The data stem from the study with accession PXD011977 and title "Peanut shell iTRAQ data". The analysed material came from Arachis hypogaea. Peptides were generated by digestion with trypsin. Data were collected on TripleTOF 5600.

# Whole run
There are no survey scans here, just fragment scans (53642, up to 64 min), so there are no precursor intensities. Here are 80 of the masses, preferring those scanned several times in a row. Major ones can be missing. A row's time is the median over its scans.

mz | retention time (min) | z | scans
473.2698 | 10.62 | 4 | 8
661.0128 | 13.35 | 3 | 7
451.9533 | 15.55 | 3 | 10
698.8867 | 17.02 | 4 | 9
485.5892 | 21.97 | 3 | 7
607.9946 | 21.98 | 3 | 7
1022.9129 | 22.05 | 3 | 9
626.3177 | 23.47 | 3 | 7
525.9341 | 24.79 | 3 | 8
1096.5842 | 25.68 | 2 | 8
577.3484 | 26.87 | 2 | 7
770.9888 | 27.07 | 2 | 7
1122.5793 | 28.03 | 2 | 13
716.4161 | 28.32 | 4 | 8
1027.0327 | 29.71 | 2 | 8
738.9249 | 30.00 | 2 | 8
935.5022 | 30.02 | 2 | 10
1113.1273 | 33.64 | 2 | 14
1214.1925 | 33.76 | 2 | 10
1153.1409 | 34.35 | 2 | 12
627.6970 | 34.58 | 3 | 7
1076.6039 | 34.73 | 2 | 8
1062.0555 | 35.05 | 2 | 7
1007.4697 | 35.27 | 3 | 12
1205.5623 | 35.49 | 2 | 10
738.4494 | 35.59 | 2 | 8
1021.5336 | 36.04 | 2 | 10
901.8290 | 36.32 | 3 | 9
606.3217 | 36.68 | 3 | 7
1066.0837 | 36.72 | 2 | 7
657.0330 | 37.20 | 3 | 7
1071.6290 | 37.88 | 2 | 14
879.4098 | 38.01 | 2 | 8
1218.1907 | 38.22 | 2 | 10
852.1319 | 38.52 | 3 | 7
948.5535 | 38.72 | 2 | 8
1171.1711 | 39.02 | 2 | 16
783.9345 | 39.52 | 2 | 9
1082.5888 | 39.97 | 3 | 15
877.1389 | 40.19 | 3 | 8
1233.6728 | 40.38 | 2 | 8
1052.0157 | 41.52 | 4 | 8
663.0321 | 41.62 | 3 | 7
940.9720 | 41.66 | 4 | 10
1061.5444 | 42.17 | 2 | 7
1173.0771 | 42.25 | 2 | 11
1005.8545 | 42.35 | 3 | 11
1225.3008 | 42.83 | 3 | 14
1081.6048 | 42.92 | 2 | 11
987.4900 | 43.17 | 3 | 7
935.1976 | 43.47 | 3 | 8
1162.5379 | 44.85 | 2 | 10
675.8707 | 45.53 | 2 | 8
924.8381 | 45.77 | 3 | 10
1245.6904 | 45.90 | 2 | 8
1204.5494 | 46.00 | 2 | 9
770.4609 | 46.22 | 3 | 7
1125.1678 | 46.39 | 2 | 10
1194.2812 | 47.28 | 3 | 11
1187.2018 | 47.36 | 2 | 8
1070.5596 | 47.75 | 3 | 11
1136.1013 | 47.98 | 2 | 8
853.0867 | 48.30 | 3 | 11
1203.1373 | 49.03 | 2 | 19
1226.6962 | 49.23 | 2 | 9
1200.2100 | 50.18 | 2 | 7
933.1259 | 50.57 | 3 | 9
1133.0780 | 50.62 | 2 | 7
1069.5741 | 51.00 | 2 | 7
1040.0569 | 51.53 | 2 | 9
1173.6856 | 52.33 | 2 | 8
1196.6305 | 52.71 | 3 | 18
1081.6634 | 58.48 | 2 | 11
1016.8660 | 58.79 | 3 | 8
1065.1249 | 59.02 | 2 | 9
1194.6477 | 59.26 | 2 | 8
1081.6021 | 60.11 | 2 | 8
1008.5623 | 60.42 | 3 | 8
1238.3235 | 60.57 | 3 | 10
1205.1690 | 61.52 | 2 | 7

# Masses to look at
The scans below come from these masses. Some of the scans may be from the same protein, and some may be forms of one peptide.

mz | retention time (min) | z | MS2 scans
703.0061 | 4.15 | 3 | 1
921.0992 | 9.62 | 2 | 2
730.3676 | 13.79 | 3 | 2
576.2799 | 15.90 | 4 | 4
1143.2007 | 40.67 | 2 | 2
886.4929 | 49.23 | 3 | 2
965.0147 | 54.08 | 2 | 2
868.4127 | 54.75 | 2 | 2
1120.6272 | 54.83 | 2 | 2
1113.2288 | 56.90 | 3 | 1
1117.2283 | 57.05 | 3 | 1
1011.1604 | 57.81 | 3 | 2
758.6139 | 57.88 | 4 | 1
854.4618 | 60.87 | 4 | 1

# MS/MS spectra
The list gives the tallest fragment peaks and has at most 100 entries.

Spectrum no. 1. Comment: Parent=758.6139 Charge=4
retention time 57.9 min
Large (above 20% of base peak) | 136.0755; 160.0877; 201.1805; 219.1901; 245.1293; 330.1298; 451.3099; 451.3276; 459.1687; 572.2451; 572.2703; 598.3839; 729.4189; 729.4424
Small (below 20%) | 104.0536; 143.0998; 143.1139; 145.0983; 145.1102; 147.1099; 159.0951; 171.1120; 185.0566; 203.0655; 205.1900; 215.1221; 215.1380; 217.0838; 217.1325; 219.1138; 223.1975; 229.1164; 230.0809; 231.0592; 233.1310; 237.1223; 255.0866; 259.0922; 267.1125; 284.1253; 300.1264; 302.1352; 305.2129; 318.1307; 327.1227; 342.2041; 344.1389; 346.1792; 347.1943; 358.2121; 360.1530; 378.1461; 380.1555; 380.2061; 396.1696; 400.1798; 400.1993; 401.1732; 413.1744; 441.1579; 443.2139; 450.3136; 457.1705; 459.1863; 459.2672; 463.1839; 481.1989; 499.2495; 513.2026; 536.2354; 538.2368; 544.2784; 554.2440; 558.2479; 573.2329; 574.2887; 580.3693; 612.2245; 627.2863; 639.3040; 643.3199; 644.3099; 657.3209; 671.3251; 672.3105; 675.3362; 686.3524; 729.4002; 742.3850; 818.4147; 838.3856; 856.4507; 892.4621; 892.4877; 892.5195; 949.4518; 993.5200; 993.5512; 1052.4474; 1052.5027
Fragment ions:
451.3099 y(1) +K[iTRAQ8plex]
598.3839 y(2) +F
729.4189 y(3) +M
892.4877 y(4) +Y
993.5512 y(5) +T
644.3099 y(7)(2+) +YM
231.0592 b(2) +DD
330.1298 b(3) +V
459.1687 b(4) +E
572.2451 b(5) +L
671.3251 b(6) +V
580.3693 y(2)-H2O
441.1579 b(4)-H2O
554.2440 b(5)-H2O
1052.5027 b(10)-H2O
203.0655 a(2)
302.1352 a(3)
358.2121 PFI internal
360.1530 DPF internal
400.1798 AVND internal
104.0536 imm(M)
136.0755 imm(Y)
305.2129 whole tag
Top hit: DDVELVAVNDPFITTDYMTYMFK[iTRAQ8plex]
Conf.: 90%

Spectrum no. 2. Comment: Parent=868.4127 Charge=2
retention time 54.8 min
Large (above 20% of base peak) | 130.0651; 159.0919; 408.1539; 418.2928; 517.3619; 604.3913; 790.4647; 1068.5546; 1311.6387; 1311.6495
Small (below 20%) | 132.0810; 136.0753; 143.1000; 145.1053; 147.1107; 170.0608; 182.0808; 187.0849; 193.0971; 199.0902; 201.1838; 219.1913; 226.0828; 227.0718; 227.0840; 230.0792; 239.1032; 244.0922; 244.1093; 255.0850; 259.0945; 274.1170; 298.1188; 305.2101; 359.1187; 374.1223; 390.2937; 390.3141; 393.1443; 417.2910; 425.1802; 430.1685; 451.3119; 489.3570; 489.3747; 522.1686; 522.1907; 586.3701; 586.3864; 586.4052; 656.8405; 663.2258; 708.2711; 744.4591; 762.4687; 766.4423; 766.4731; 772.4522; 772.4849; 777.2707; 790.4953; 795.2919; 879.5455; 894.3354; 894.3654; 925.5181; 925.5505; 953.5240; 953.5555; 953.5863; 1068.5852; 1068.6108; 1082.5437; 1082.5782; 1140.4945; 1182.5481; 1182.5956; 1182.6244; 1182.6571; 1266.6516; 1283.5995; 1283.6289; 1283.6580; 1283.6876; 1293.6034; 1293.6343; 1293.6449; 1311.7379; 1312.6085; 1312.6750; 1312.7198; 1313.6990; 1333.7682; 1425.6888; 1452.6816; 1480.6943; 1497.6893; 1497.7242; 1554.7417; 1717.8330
Fragment ions:
182.0808 y(1) +Y
239.1032 y(2) +G
425.1802 y(3) +W
418.2928 b(1) +[iTRAQ8plex]-L
517.3619 b(2) +V
604.3913 b(3) +S
790.4647 b(4) +W
953.5555 b(5) +Y
1068.5546 b(6) +D
1182.5956 b(7) +N
1311.6495 b(8) +E
1497.7242 b(9) +W
1554.7417 b(10) +G
586.3864 b(3)-H2O
772.4522 b(4)-H2O
1293.6449 b(8)-H2O
1480.6943 b(9)-NH3
390.2937 a(1)
489.3747 a(2)
1283.6580 a(8)
226.0828 NE-H2O internal
244.0922 NE internal
274.1170 SW internal
359.1187 DNE internal
430.1685 NEW internal
136.0753 imm(Y)
159.0919 imm(W)
305.2101 whole tag
Top hit: [iTRAQ8plex]-LVSWYDNEWGY
Conf.: 50%
Also possible: [iTRAQ8plex]-IVSWYDNEWGY (confidence 50%)
Leucine and isoleucine cannot be told apart here.

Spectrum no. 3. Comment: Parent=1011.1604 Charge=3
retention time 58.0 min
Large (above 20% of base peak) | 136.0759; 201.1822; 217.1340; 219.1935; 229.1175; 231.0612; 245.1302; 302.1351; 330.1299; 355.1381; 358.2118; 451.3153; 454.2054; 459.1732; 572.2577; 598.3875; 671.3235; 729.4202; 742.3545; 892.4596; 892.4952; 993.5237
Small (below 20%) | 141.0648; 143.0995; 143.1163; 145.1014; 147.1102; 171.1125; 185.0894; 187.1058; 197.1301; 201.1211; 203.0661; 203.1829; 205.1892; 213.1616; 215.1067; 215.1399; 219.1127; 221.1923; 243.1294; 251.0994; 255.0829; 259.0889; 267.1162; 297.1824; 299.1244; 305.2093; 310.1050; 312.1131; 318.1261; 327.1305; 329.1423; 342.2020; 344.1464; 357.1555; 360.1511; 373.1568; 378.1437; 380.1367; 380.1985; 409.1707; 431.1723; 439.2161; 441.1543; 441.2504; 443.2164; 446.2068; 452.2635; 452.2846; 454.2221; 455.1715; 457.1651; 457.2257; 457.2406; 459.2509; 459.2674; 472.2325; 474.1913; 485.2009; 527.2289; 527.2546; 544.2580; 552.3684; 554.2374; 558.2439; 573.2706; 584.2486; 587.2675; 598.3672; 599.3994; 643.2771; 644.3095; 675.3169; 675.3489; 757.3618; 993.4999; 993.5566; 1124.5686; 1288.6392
Same neutral mass as scan 1, at another charge and at about the same time. Shared peaks include scan 1's b(3), b(4), b(5), b(6), y(1), y(2), y(3) and y(4).
Fragment ions:
451.3153 y(1) +K[iTRAQ8plex]
598.3875 y(2) +F
729.4202 y(3) +M
892.4952 y(4) +Y
993.5237 y(5) +T
1124.5686 y(6) +M
231.0612 b(2) +DD
330.1299 b(3) +V
459.1732 b(4) +E
572.2577 b(5) +L
671.3235 b(6) +V
742.3545 b(7) +A
312.1131 b(3)-H2O
441.1543 b(4)-H2O
554.2374 b(5)-H2O
203.0661 a(2)
302.1351 a(3)
544.2580 a(5)
327.1305 NDP internal
342.2020 VEL internal
344.1464 DVE internal
358.2118 PFI internal
457.2257 DVEL internal
136.0759 imm(Y)
Top hit: DDVELVAVNDPFITTDYMTYMFK[iTRAQ8plex]
Conf.: 99%

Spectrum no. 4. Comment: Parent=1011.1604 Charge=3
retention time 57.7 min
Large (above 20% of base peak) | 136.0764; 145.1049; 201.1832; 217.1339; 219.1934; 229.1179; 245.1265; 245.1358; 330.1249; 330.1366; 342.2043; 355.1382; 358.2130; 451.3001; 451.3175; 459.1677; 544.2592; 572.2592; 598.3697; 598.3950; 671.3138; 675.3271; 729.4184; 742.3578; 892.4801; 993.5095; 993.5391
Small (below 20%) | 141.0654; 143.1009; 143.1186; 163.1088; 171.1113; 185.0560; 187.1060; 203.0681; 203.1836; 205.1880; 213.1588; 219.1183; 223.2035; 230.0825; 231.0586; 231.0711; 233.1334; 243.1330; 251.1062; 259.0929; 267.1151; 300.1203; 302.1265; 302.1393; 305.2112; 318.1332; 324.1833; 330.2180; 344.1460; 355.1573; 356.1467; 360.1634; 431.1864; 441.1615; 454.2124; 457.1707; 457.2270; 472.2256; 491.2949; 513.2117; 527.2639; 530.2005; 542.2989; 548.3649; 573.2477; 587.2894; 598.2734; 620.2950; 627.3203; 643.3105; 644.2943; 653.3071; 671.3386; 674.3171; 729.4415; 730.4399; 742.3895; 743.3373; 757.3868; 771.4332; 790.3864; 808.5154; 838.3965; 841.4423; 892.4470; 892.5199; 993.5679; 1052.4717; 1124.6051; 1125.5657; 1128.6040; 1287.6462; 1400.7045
The same precursor as scan 3 and at about the same time. Recurring here: that scan's b(5), b(6), b(7), y(1), y(2), y(3), y(4) and y(5).
Fragment ions:
451.3175 y(1) +K[iTRAQ8plex]
598.3950 y(2) +F
729.4184 y(3) +M
892.4801 y(4) +Y
993.5391 y(5) +T
1287.6462 y(7) +YM
231.0586 b(2) +DD
330.1249 b(3) +V
459.1677 b(4) +E
572.2592 b(5) +L
671.3138 b(6) +V
742.3578 b(7) +A
841.4423 b(8) +V
441.1615 b(4)-H2O
653.3071 b(6)-H2O
1052.4717 b(10)-H2O
203.0681 a(2)
302.1393 a(3)
544.2592 a(5)
344.1460 DVE internal
358.2130 PFI internal
457.2270 DVEL internal
675.3271 PFITTD internal
136.0764 imm(Y)
305.2112 whole tag
Top hit: DDVELVAVNDPFITTDYMTYMFK[iTRAQ8plex]
Conf.: 99%

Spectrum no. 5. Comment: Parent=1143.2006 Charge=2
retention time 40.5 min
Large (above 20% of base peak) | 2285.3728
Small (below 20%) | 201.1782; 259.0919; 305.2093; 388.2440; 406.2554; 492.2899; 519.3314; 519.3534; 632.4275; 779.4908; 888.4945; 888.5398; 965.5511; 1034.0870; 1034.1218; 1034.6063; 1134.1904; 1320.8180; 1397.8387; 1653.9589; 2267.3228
Fragment ions:
492.2899 y(4)
888.5398 y(8)
1320.8180 y(9) +K[iTRAQ8plex]
1653.9589 y(12) +FGE
406.2554 b(1) +[iTRAQ8plex]-T
519.3534 b(2) +L
632.4275 b(3) +L
779.4908 b(4) +F
965.5511 b(6) +GE
1397.8387 b(7) +K[iTRAQ8plex]
1134.1904 parent-H2O(2+)
2285.3728 parent
305.2093 whole tag
Top hit: [iTRAQ8plex]-TLLFGEK[iTRAQ8plex]PVTVFGIR
Conf.: 99%

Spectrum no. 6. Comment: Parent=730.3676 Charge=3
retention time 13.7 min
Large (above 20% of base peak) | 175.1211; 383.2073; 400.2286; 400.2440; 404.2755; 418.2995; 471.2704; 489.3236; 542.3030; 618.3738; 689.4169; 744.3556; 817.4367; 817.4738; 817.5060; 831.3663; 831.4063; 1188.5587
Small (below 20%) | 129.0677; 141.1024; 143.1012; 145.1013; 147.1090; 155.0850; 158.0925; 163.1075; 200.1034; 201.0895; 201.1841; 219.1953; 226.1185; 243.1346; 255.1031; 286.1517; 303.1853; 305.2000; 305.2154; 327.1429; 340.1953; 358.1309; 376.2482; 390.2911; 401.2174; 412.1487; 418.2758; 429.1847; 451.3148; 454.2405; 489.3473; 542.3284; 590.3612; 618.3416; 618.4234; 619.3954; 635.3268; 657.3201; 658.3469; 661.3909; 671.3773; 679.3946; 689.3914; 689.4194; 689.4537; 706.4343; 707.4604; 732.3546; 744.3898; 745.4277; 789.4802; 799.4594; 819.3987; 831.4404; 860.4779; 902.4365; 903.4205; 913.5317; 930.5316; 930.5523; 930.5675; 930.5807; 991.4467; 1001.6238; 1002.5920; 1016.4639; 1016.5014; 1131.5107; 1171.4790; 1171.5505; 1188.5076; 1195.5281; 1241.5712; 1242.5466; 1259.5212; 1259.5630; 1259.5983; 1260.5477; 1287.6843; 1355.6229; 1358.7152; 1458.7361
Fragment ions:
175.1211 y(1) +R
400.2286 y(3) +PQ
471.2704 y(4) +A
542.3030 y(5) +A
657.3201 y(6) +D
744.3556 y(7) +S
831.4063 y(8) +S
902.4365 y(9) +A
1016.4639 y(10) +N
1131.5107 y(11) +D
1188.5076 y(12) +G
1259.5630 y(13) +A
418.2995 b(1) +[iTRAQ8plex]-I
618.3738 b(3) +AE
689.4169 b(4) +A
817.4738 b(5) +Q
930.5523 b(6) +I
1287.6843 b(10)
1358.7152 b(11) +A
158.0925 y(1)-NH3
286.1517 y(2)-NH3
383.2073 y(3)-NH3
454.2405 y(4)-NH3
1171.4790 y(12)-NH3
1241.5712 y(13)-H2O
1242.5466 y(13)-NH3
1355.6229 y(14)-NH3
799.4594 b(5)-H2O
913.5317 b(6)-NH3
789.4802 a(5)
200.1034 AQ internal
226.1185 PQ internal
305.2154 whole tag
Top hit: [iTRAQ8plex]-IAEAQIAGDNASSDAAPQR
Conf.: 99%

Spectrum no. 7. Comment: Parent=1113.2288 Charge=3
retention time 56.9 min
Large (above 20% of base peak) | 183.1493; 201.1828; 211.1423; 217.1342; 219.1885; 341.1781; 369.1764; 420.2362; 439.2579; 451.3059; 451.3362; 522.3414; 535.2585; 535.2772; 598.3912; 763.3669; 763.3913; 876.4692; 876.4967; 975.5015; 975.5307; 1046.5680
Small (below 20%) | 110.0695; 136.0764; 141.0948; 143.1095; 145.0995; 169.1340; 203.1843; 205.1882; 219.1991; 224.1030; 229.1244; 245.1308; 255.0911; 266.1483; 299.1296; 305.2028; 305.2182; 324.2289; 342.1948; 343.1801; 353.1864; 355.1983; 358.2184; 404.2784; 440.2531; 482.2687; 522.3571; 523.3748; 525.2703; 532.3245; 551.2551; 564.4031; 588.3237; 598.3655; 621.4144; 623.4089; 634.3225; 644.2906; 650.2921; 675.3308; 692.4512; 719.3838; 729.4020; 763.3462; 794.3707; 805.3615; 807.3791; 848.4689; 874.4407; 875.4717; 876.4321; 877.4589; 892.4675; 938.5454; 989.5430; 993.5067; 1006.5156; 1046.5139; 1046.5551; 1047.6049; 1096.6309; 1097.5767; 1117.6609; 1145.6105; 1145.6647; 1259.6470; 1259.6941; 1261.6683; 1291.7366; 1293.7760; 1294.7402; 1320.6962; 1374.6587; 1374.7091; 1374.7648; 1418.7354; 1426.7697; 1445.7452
Fragment ions:
598.3912 y(2) +FK[iTRAQ8plex]
420.2362 b(1) +[iTRAQ8plex]-D
535.2585 b(2) +D
634.3225 b(3) +V
763.3669 b(4) +E
876.4692 b(5) +L
975.5307 b(6) +V
1046.5680 b(7) +A
1259.6941 b(9) +VN
1374.7091 b(10) +D
875.4717 y(4)-NH3
848.4689 a(5)
136.0764 imm(Y)
Top hit: [iTRAQ8plex]-DDVELVAVNDPFISTDYM[Oxidation]TYMFK[iTRAQ8plex]
Conf.: 60%
Also possible: [iTRAQ8plex]-DDVELVAVNDPFISTDYMTYM[Oxidation]FK[iTRAQ8plex] (confidence 30%)
Localization is not certain.

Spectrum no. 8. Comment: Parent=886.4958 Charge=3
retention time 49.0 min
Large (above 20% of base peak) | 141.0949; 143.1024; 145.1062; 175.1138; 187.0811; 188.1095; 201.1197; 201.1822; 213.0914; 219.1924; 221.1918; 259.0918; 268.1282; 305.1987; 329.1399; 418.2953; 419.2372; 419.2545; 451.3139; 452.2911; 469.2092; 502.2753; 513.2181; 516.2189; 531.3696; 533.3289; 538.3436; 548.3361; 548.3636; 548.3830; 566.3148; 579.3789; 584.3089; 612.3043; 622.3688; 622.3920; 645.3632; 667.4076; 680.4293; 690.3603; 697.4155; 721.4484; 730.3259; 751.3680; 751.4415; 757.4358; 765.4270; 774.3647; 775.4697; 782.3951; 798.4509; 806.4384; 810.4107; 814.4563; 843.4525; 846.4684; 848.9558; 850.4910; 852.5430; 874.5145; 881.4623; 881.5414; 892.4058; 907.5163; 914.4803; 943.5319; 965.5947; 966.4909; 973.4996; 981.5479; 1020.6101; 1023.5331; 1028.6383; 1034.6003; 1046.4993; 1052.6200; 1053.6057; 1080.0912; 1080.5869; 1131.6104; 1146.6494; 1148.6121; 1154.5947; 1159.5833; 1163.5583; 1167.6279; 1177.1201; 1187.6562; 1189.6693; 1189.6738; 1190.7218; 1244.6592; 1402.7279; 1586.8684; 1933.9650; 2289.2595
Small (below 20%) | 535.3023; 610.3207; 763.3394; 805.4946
Fragment ions:
451.3139 y(1) +K[iTRAQ8plex]
579.3789 y(2) +Q
680.4293 y(3) +T
965.5947 y(6) +ITA
1052.6200 y(7) +S
1189.6738 y(8) +H
622.3920 b(3) +[iTRAQ8plex]-FGI
721.4484 b(4) +V
850.4910 b(5) +E
907.5163 b(6) +G
1020.6101 b(7) +L
1167.6279 b(8) +M[Oxidation]
1034.6003 y(7)-H2O
Top hit: [iTRAQ8plex]-FGIVEGLM[Oxidation]TTVHSITATQK[iTRAQ8plex]
Conf.: 90%

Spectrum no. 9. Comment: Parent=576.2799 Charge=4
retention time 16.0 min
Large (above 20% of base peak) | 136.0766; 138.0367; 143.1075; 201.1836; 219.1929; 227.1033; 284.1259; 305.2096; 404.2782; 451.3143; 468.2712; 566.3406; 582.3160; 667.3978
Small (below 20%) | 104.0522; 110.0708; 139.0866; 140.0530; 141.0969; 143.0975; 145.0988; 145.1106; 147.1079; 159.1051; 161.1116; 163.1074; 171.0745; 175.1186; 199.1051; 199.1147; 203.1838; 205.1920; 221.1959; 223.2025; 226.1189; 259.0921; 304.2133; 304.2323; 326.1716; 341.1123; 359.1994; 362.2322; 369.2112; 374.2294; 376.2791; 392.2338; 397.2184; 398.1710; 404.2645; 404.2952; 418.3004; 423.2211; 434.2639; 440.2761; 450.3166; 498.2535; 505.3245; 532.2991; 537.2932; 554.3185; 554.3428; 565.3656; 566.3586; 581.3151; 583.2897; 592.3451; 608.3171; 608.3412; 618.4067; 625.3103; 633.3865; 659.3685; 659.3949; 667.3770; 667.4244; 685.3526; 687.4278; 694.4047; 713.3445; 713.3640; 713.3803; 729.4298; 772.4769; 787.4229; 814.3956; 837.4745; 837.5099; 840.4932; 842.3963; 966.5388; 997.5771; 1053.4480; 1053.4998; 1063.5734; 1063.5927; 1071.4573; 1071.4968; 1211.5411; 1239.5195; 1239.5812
Fragment ions: none
Top hit: not identified

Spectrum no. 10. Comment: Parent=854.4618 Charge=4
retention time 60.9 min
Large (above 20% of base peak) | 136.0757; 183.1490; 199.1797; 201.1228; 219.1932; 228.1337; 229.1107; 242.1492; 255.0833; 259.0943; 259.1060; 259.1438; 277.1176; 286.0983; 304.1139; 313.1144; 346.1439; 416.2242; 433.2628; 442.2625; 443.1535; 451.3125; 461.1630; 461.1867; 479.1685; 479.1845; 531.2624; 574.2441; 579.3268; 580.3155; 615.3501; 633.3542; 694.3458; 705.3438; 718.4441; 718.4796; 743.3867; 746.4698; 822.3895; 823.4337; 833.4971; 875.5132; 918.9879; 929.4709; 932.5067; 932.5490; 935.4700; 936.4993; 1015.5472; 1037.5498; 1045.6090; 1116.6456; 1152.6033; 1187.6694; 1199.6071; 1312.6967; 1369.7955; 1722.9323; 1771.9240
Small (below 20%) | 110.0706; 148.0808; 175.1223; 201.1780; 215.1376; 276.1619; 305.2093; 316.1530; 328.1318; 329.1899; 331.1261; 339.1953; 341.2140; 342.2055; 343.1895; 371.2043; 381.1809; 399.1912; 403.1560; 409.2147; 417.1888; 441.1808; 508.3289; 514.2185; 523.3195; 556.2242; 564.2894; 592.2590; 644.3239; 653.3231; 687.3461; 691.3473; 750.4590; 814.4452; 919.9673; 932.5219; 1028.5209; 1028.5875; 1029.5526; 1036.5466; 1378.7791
Fragment ions:
175.1223 y(1) +R
329.1899 y(3) +GP
416.2242 y(4) +S
531.2624 y(5) +N[Deamidated]
644.3239 y(6) +I
814.4452 y(8) +AV
929.4709 y(9) +D
1028.5209 y(10) +V
1015.5472 b(6)
1152.6033 b(7) +H
633.3542 b(8)(2+) +L
1378.7791 b(9) +L
1722.9323 b(12) +TDQ
918.9879 b(13)(2+) +N
1029.5526 b(25)(3+)
399.1912 y(4)-NH3
514.2185 y(5)-NH3
110.0706 imm(H)
305.2093 whole tag
Top hit: [iTRAQ8plex]-HAM[Oxidation]EIIHLLTDQNPIQVIVDAVIN[Deamidated]SGPR
Conf.: 98%

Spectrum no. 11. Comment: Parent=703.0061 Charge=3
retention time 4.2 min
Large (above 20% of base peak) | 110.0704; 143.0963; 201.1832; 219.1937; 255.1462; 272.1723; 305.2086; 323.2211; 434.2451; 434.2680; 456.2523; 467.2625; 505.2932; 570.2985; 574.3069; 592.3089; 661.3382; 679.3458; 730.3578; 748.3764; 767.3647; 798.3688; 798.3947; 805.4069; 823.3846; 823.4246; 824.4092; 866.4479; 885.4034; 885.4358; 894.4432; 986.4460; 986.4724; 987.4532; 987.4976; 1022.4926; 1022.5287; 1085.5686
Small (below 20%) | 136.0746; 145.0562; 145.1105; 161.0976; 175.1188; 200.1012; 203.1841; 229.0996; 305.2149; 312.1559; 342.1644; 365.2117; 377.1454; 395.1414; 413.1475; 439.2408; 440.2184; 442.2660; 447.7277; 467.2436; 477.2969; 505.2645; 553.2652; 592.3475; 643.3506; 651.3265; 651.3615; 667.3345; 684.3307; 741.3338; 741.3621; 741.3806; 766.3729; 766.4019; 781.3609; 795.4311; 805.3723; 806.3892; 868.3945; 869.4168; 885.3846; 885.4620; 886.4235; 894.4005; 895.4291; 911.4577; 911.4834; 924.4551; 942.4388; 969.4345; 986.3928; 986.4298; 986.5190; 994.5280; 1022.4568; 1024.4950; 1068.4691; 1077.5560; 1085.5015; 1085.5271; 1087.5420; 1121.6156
Fragment ions:
175.1188 y(1) +R
272.1723 y(2) +P
456.2523 y(4) +PS
570.2985 y(5) +N
684.3307 y(6) +N
741.3621 y(7) +G
798.3947 y(8) +G
885.4034 y(9) +S
986.4724 y(10) +T
1085.5271 y(11) +V
505.2932 b(2) +[iTRAQ8plex]-EA
679.3458 b(4) +SS
766.4019 b(5) +S
823.4246 b(6) +G
894.4432 b(7) +A
1022.4926 b(8) +Q
255.1462 y(2)-NH3
553.2652 y(5)-NH3
781.3609 y(8)-NH3
868.3945 y(9)-NH3
969.4345 y(10)-NH3
574.3069 b(3)-H2O
661.3382 b(4)-H2O
748.3764 b(5)-H2O
805.4069 b(6)-H2O
477.2969 a(2)
651.3615 a(4)
866.4479 a(7)
Top hit: [iTRAQ8plex]-EASSSGAQVTSGGNNPSPR
Conf.: 99%

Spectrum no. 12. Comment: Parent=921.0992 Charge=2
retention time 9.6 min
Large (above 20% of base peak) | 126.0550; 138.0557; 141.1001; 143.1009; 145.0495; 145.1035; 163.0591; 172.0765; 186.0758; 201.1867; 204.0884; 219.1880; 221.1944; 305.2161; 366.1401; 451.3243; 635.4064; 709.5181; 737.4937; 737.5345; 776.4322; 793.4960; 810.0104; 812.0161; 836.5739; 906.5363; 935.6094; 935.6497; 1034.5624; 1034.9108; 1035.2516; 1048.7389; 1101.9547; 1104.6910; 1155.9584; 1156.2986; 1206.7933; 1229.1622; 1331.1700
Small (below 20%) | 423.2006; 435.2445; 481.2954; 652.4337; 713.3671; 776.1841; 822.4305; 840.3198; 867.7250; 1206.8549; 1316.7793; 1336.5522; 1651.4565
Fragment ions:
451.3243 y(1) +K[iTRAQ8plex]
635.4064 y(3) +PS
1104.6910 y(8)
836.5739 b(2) +[iTRAQ8plex]-K[iTRAQ8plex]V
935.6497 b(3) +V
1048.7389 b(4) +I
1206.7933 b(6) +SA
652.4337 b(7)(2+) +P
776.4322 y(5)-NH3
709.5181 a(1)
Top hit: [iTRAQ8plex]-K[iTRAQ8plex]VVISAPSK[iTRAQ8plex]
Conf.: 98%

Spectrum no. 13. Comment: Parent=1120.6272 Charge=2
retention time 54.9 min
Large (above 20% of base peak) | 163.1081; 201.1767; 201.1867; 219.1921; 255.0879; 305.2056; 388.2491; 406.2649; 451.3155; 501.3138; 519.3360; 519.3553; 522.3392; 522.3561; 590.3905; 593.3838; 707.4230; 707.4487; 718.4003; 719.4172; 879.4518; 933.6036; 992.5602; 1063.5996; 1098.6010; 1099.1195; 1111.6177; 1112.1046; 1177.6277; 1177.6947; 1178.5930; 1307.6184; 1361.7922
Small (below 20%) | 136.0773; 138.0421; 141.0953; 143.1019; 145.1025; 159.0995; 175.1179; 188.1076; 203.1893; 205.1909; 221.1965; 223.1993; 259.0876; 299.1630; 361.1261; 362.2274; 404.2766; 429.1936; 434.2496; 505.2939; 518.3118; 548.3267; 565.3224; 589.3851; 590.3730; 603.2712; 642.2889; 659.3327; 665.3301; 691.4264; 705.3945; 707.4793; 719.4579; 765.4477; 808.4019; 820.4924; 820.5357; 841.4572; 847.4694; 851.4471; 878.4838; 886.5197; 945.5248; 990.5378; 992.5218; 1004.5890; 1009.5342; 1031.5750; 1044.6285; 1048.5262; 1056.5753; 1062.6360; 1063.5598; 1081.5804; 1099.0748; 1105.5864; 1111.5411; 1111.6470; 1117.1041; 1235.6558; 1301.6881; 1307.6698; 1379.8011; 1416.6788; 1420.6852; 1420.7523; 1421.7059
Fragment ions:
451.3155 y(1) +K[iTRAQ8plex]
522.3561 y(2) +A
593.3838 y(3) +A
707.4230 y(4) +N
820.5357 y(5) +I
933.6036 y(6) +L
1062.6360 y(7) +E
1177.6947 y(8) +D
1361.7922 y(10) +LA
406.2649 b(1) +[iTRAQ8plex]-T
519.3360 b(2) +I
590.3730 b(3) +A
719.4172 b(4) +E
879.4518 b(5) +C[Carbamidomethyl]
992.5218 b(6) +L
1063.5598 b(7) +A
1178.5930 b(8) +D
1307.6698 b(9) +E
1420.7523 b(10) +L
1044.6285 y(7)-H2O
691.4264 a(4)
1111.6177 parent-H2O(2+)
1112.1046 parent-NH3(2+)
429.1936 LADE internal
Top hit: [iTRAQ8plex]-TIAEC[Carbamidomethyl]LADELINAAK[iTRAQ8plex]
Conf.: 99%

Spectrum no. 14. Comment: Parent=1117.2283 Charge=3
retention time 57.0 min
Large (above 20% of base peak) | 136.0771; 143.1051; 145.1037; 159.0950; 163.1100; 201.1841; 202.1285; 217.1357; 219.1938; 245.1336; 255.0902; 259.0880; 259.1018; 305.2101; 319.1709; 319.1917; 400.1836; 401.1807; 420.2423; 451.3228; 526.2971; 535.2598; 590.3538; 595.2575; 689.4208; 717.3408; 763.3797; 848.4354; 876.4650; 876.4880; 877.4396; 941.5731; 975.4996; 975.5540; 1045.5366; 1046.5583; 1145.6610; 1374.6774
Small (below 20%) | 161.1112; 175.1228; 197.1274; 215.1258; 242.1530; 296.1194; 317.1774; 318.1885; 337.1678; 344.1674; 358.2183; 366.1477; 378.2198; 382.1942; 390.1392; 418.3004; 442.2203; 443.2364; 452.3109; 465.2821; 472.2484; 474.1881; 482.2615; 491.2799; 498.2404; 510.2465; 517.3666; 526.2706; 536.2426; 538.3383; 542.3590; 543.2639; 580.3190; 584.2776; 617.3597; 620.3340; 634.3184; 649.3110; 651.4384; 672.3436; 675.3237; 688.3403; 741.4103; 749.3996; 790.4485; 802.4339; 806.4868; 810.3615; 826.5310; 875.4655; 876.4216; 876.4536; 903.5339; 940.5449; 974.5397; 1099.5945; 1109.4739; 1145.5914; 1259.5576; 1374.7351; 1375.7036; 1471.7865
Fragment ions:
451.3228 y(1) +K[iTRAQ8plex]
420.2423 b(1) +[iTRAQ8plex]-D
535.2598 b(2) +D
763.3797 b(4) +VE
876.4650 b(5) +L
1046.5583 b(7) +VA
1375.7036 b(10) +VN[Deamidated]D
875.4655 y(4)-NH3
136.0771 imm(Y)
Top hit: [iTRAQ8plex]-DDVELVAVN[Deamidated]DPFINTDYMTYMFK[iTRAQ8plex]
Conf.: 25%
Also possible: [iTRAQ8plex]-DDVELVAVNDPFINTDYMTYMFK[iTRAQ8plex] at M+1 (confidence 5%); something else (confidence 70%)
Either deamidation, or the instrument picked a heavier isotope.

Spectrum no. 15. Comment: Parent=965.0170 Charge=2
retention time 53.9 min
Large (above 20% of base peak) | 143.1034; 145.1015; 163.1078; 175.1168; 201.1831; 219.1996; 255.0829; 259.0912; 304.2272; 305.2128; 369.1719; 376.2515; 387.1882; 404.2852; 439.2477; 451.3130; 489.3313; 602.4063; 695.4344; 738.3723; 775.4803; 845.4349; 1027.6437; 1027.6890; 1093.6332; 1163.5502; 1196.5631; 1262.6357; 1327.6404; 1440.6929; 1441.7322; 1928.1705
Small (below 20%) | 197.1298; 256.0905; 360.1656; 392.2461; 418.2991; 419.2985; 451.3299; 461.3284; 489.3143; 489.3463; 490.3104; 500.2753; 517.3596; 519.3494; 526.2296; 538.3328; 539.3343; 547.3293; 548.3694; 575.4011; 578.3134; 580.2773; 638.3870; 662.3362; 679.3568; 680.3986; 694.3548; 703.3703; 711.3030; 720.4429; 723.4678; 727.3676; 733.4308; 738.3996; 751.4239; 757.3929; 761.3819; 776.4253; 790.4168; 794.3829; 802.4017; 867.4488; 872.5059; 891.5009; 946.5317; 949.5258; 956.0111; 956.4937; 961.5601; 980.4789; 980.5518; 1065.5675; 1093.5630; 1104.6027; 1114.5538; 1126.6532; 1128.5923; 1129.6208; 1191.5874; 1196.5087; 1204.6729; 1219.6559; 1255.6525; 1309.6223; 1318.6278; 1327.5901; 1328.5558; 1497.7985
Fragment ions:
175.1168 y(1) +R
738.3723 y(6)
980.4789 y(8) +IE
1196.5631 y(10) +SE
1327.6404 y(11) +M
1440.6929 y(12) +L
376.2515 b(1) +[iTRAQ8plex]-A
489.3313 b(2) +L
602.4063 b(3) +L
949.5258 b(6) +MSE
1309.6223 y(11)-H2O
461.3284 a(2)
956.0111 parent-H2O(2+)
956.4937 parent-NH3(2+)
305.2128 whole tag
Top hit: [iTRAQ8plex]-ALLMSEIESAYLER
Conf.: 99%

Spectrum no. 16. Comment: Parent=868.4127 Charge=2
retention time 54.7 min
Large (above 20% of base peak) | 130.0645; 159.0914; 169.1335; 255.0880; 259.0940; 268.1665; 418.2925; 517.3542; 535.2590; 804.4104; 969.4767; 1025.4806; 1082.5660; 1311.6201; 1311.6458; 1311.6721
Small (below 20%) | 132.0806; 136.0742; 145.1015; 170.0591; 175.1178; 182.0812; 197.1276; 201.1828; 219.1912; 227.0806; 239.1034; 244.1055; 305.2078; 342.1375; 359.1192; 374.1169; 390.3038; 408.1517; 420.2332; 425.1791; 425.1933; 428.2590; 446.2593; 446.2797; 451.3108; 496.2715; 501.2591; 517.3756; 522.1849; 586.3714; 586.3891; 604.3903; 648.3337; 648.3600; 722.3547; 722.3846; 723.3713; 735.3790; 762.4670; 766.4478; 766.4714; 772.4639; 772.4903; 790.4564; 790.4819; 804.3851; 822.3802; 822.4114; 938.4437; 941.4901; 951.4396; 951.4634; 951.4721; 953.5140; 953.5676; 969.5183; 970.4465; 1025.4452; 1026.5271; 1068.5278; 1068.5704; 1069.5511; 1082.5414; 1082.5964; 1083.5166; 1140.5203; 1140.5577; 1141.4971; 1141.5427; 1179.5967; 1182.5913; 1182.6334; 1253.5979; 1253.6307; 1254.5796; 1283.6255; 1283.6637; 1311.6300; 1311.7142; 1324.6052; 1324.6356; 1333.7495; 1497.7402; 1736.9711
Fragment ions:
182.0812 y(1) +Y
239.1034 y(2) +G
425.1791 y(3) +W
418.2925 b(1) +[iTRAQ8plex]-L
604.3903 b(3) +VS
790.4819 b(4) +W
1068.5704 b(6) +YD
1182.5913 b(7) +N
1311.6458 b(8) +E
1497.7402 b(9) +W
586.3891 b(3)-H2O
772.4639 b(4)-H2O
390.3038 a(1)
359.1192 DNE internal
522.1849 YDNE internal
136.0742 imm(Y)
159.0914 imm(W)
Top hit: [iTRAQ8plex]-LVSWYDNEWGY
Conf.: 50%
Also possible: [iTRAQ8plex]-IVSWYDNEWGY (confidence 50%)
Leucine and isoleucine cannot be told apart here.

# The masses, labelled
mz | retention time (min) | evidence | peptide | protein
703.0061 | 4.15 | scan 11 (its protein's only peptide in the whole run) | [iTRAQ8plex]-EASSSGAQVTSGGNNPSPR | DNA damage-inducible protein 1 (A0A445AN92) (rests on one peptide)
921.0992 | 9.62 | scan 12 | [iTRAQ8plex]-K[iTRAQ8plex]VVISAPSK[iTRAQ8plex] | a variant or close relative of Glyceraldehyde-3-phosphate dehydrogenase (A0A444XWG6)
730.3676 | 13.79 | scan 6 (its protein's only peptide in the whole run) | [iTRAQ8plex]-IAEAQIAGDNASSDAAPQR | Transmembrane protein (A0A444YCL1) (rests on one peptide)
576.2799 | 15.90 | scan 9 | unassigned | -
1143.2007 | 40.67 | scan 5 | [iTRAQ8plex]-TLLFGEK[iTRAQ8plex]PVTVFGIR | Glyceraldehyde-3-phosphate dehydrogenase (A0A444XWG6)
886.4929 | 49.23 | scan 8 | [iTRAQ8plex]-FGIVEGLM[Oxidation]TTVHSITATQK[iTRAQ8plex] | Glyceraldehyde-3-phosphate dehydrogenase (A0A444XWG6)
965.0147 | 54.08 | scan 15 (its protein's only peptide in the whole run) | [iTRAQ8plex]-ALLMSEIESAYLER | Zinc protease PQQL-like (A0A445A054) (rests on one peptide)
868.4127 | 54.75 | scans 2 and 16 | [iTRAQ8plex]-LVSWYDNEWGY (I or L uncertain) | Glyceraldehyde-3-phosphate dehydrogenase (A0A444XWG6)
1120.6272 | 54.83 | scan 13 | [iTRAQ8plex]-TIAEC[Carbamidomethyl]LADELINAAK[iTRAQ8plex] | RING-type E3 ubiquitin transferase (A0A445CM38)
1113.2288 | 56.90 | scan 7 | [iTRAQ8plex]-DDVELVAVNDPFISTDYM[Oxidation]TYMFK[iTRAQ8plex] (site uncertain) | a variant or close relative of Glyceraldehyde-3-phosphate dehydrogenase (A0A444XWG6)
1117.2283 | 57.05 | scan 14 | [iTRAQ8plex]-DDVELVAVN[Deamidated]DPFINTDYMTYMFK[iTRAQ8plex] (only a guess) | a variant or close relative of Glyceraldehyde-3-phosphate dehydrogenase (A0A444XWG6), if the peptide is right
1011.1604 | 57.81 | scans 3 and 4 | DDVELVAVNDPFITTDYMTYMFK[iTRAQ8plex] | Glyceraldehyde-3-phosphate dehydrogenase (A0A444XWG6)
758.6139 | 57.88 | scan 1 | DDVELVAVNDPFITTDYMTYMFK[iTRAQ8plex] | Glyceraldehyde-3-phosphate dehydrogenase (A0A444XWG6)
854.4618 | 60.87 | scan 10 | [iTRAQ8plex]-HAM[Oxidation]EIIHLLTDQNPIQVIVDAVIN[Deamidated]SGPR | RING-type E3 ubiquitin transferase (A0A445CM38)

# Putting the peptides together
- Scans 1, 2, 3, 4, 5, 7, 8, 12 and 16: 6 peptides of Glyceraldehyde-3-phosphate dehydrogenase (Ahy_B08g088981, A0A444XWG6) or of its close relatives. Scan 14 may belong here too.
- Scans 10 and 13: 2 peptides of RING-type E3 ubiquitin transferase (Ahy_A06g026917, A0A445CM38). These scans cover residues 162-189 and 224-238 of its 1646 residues.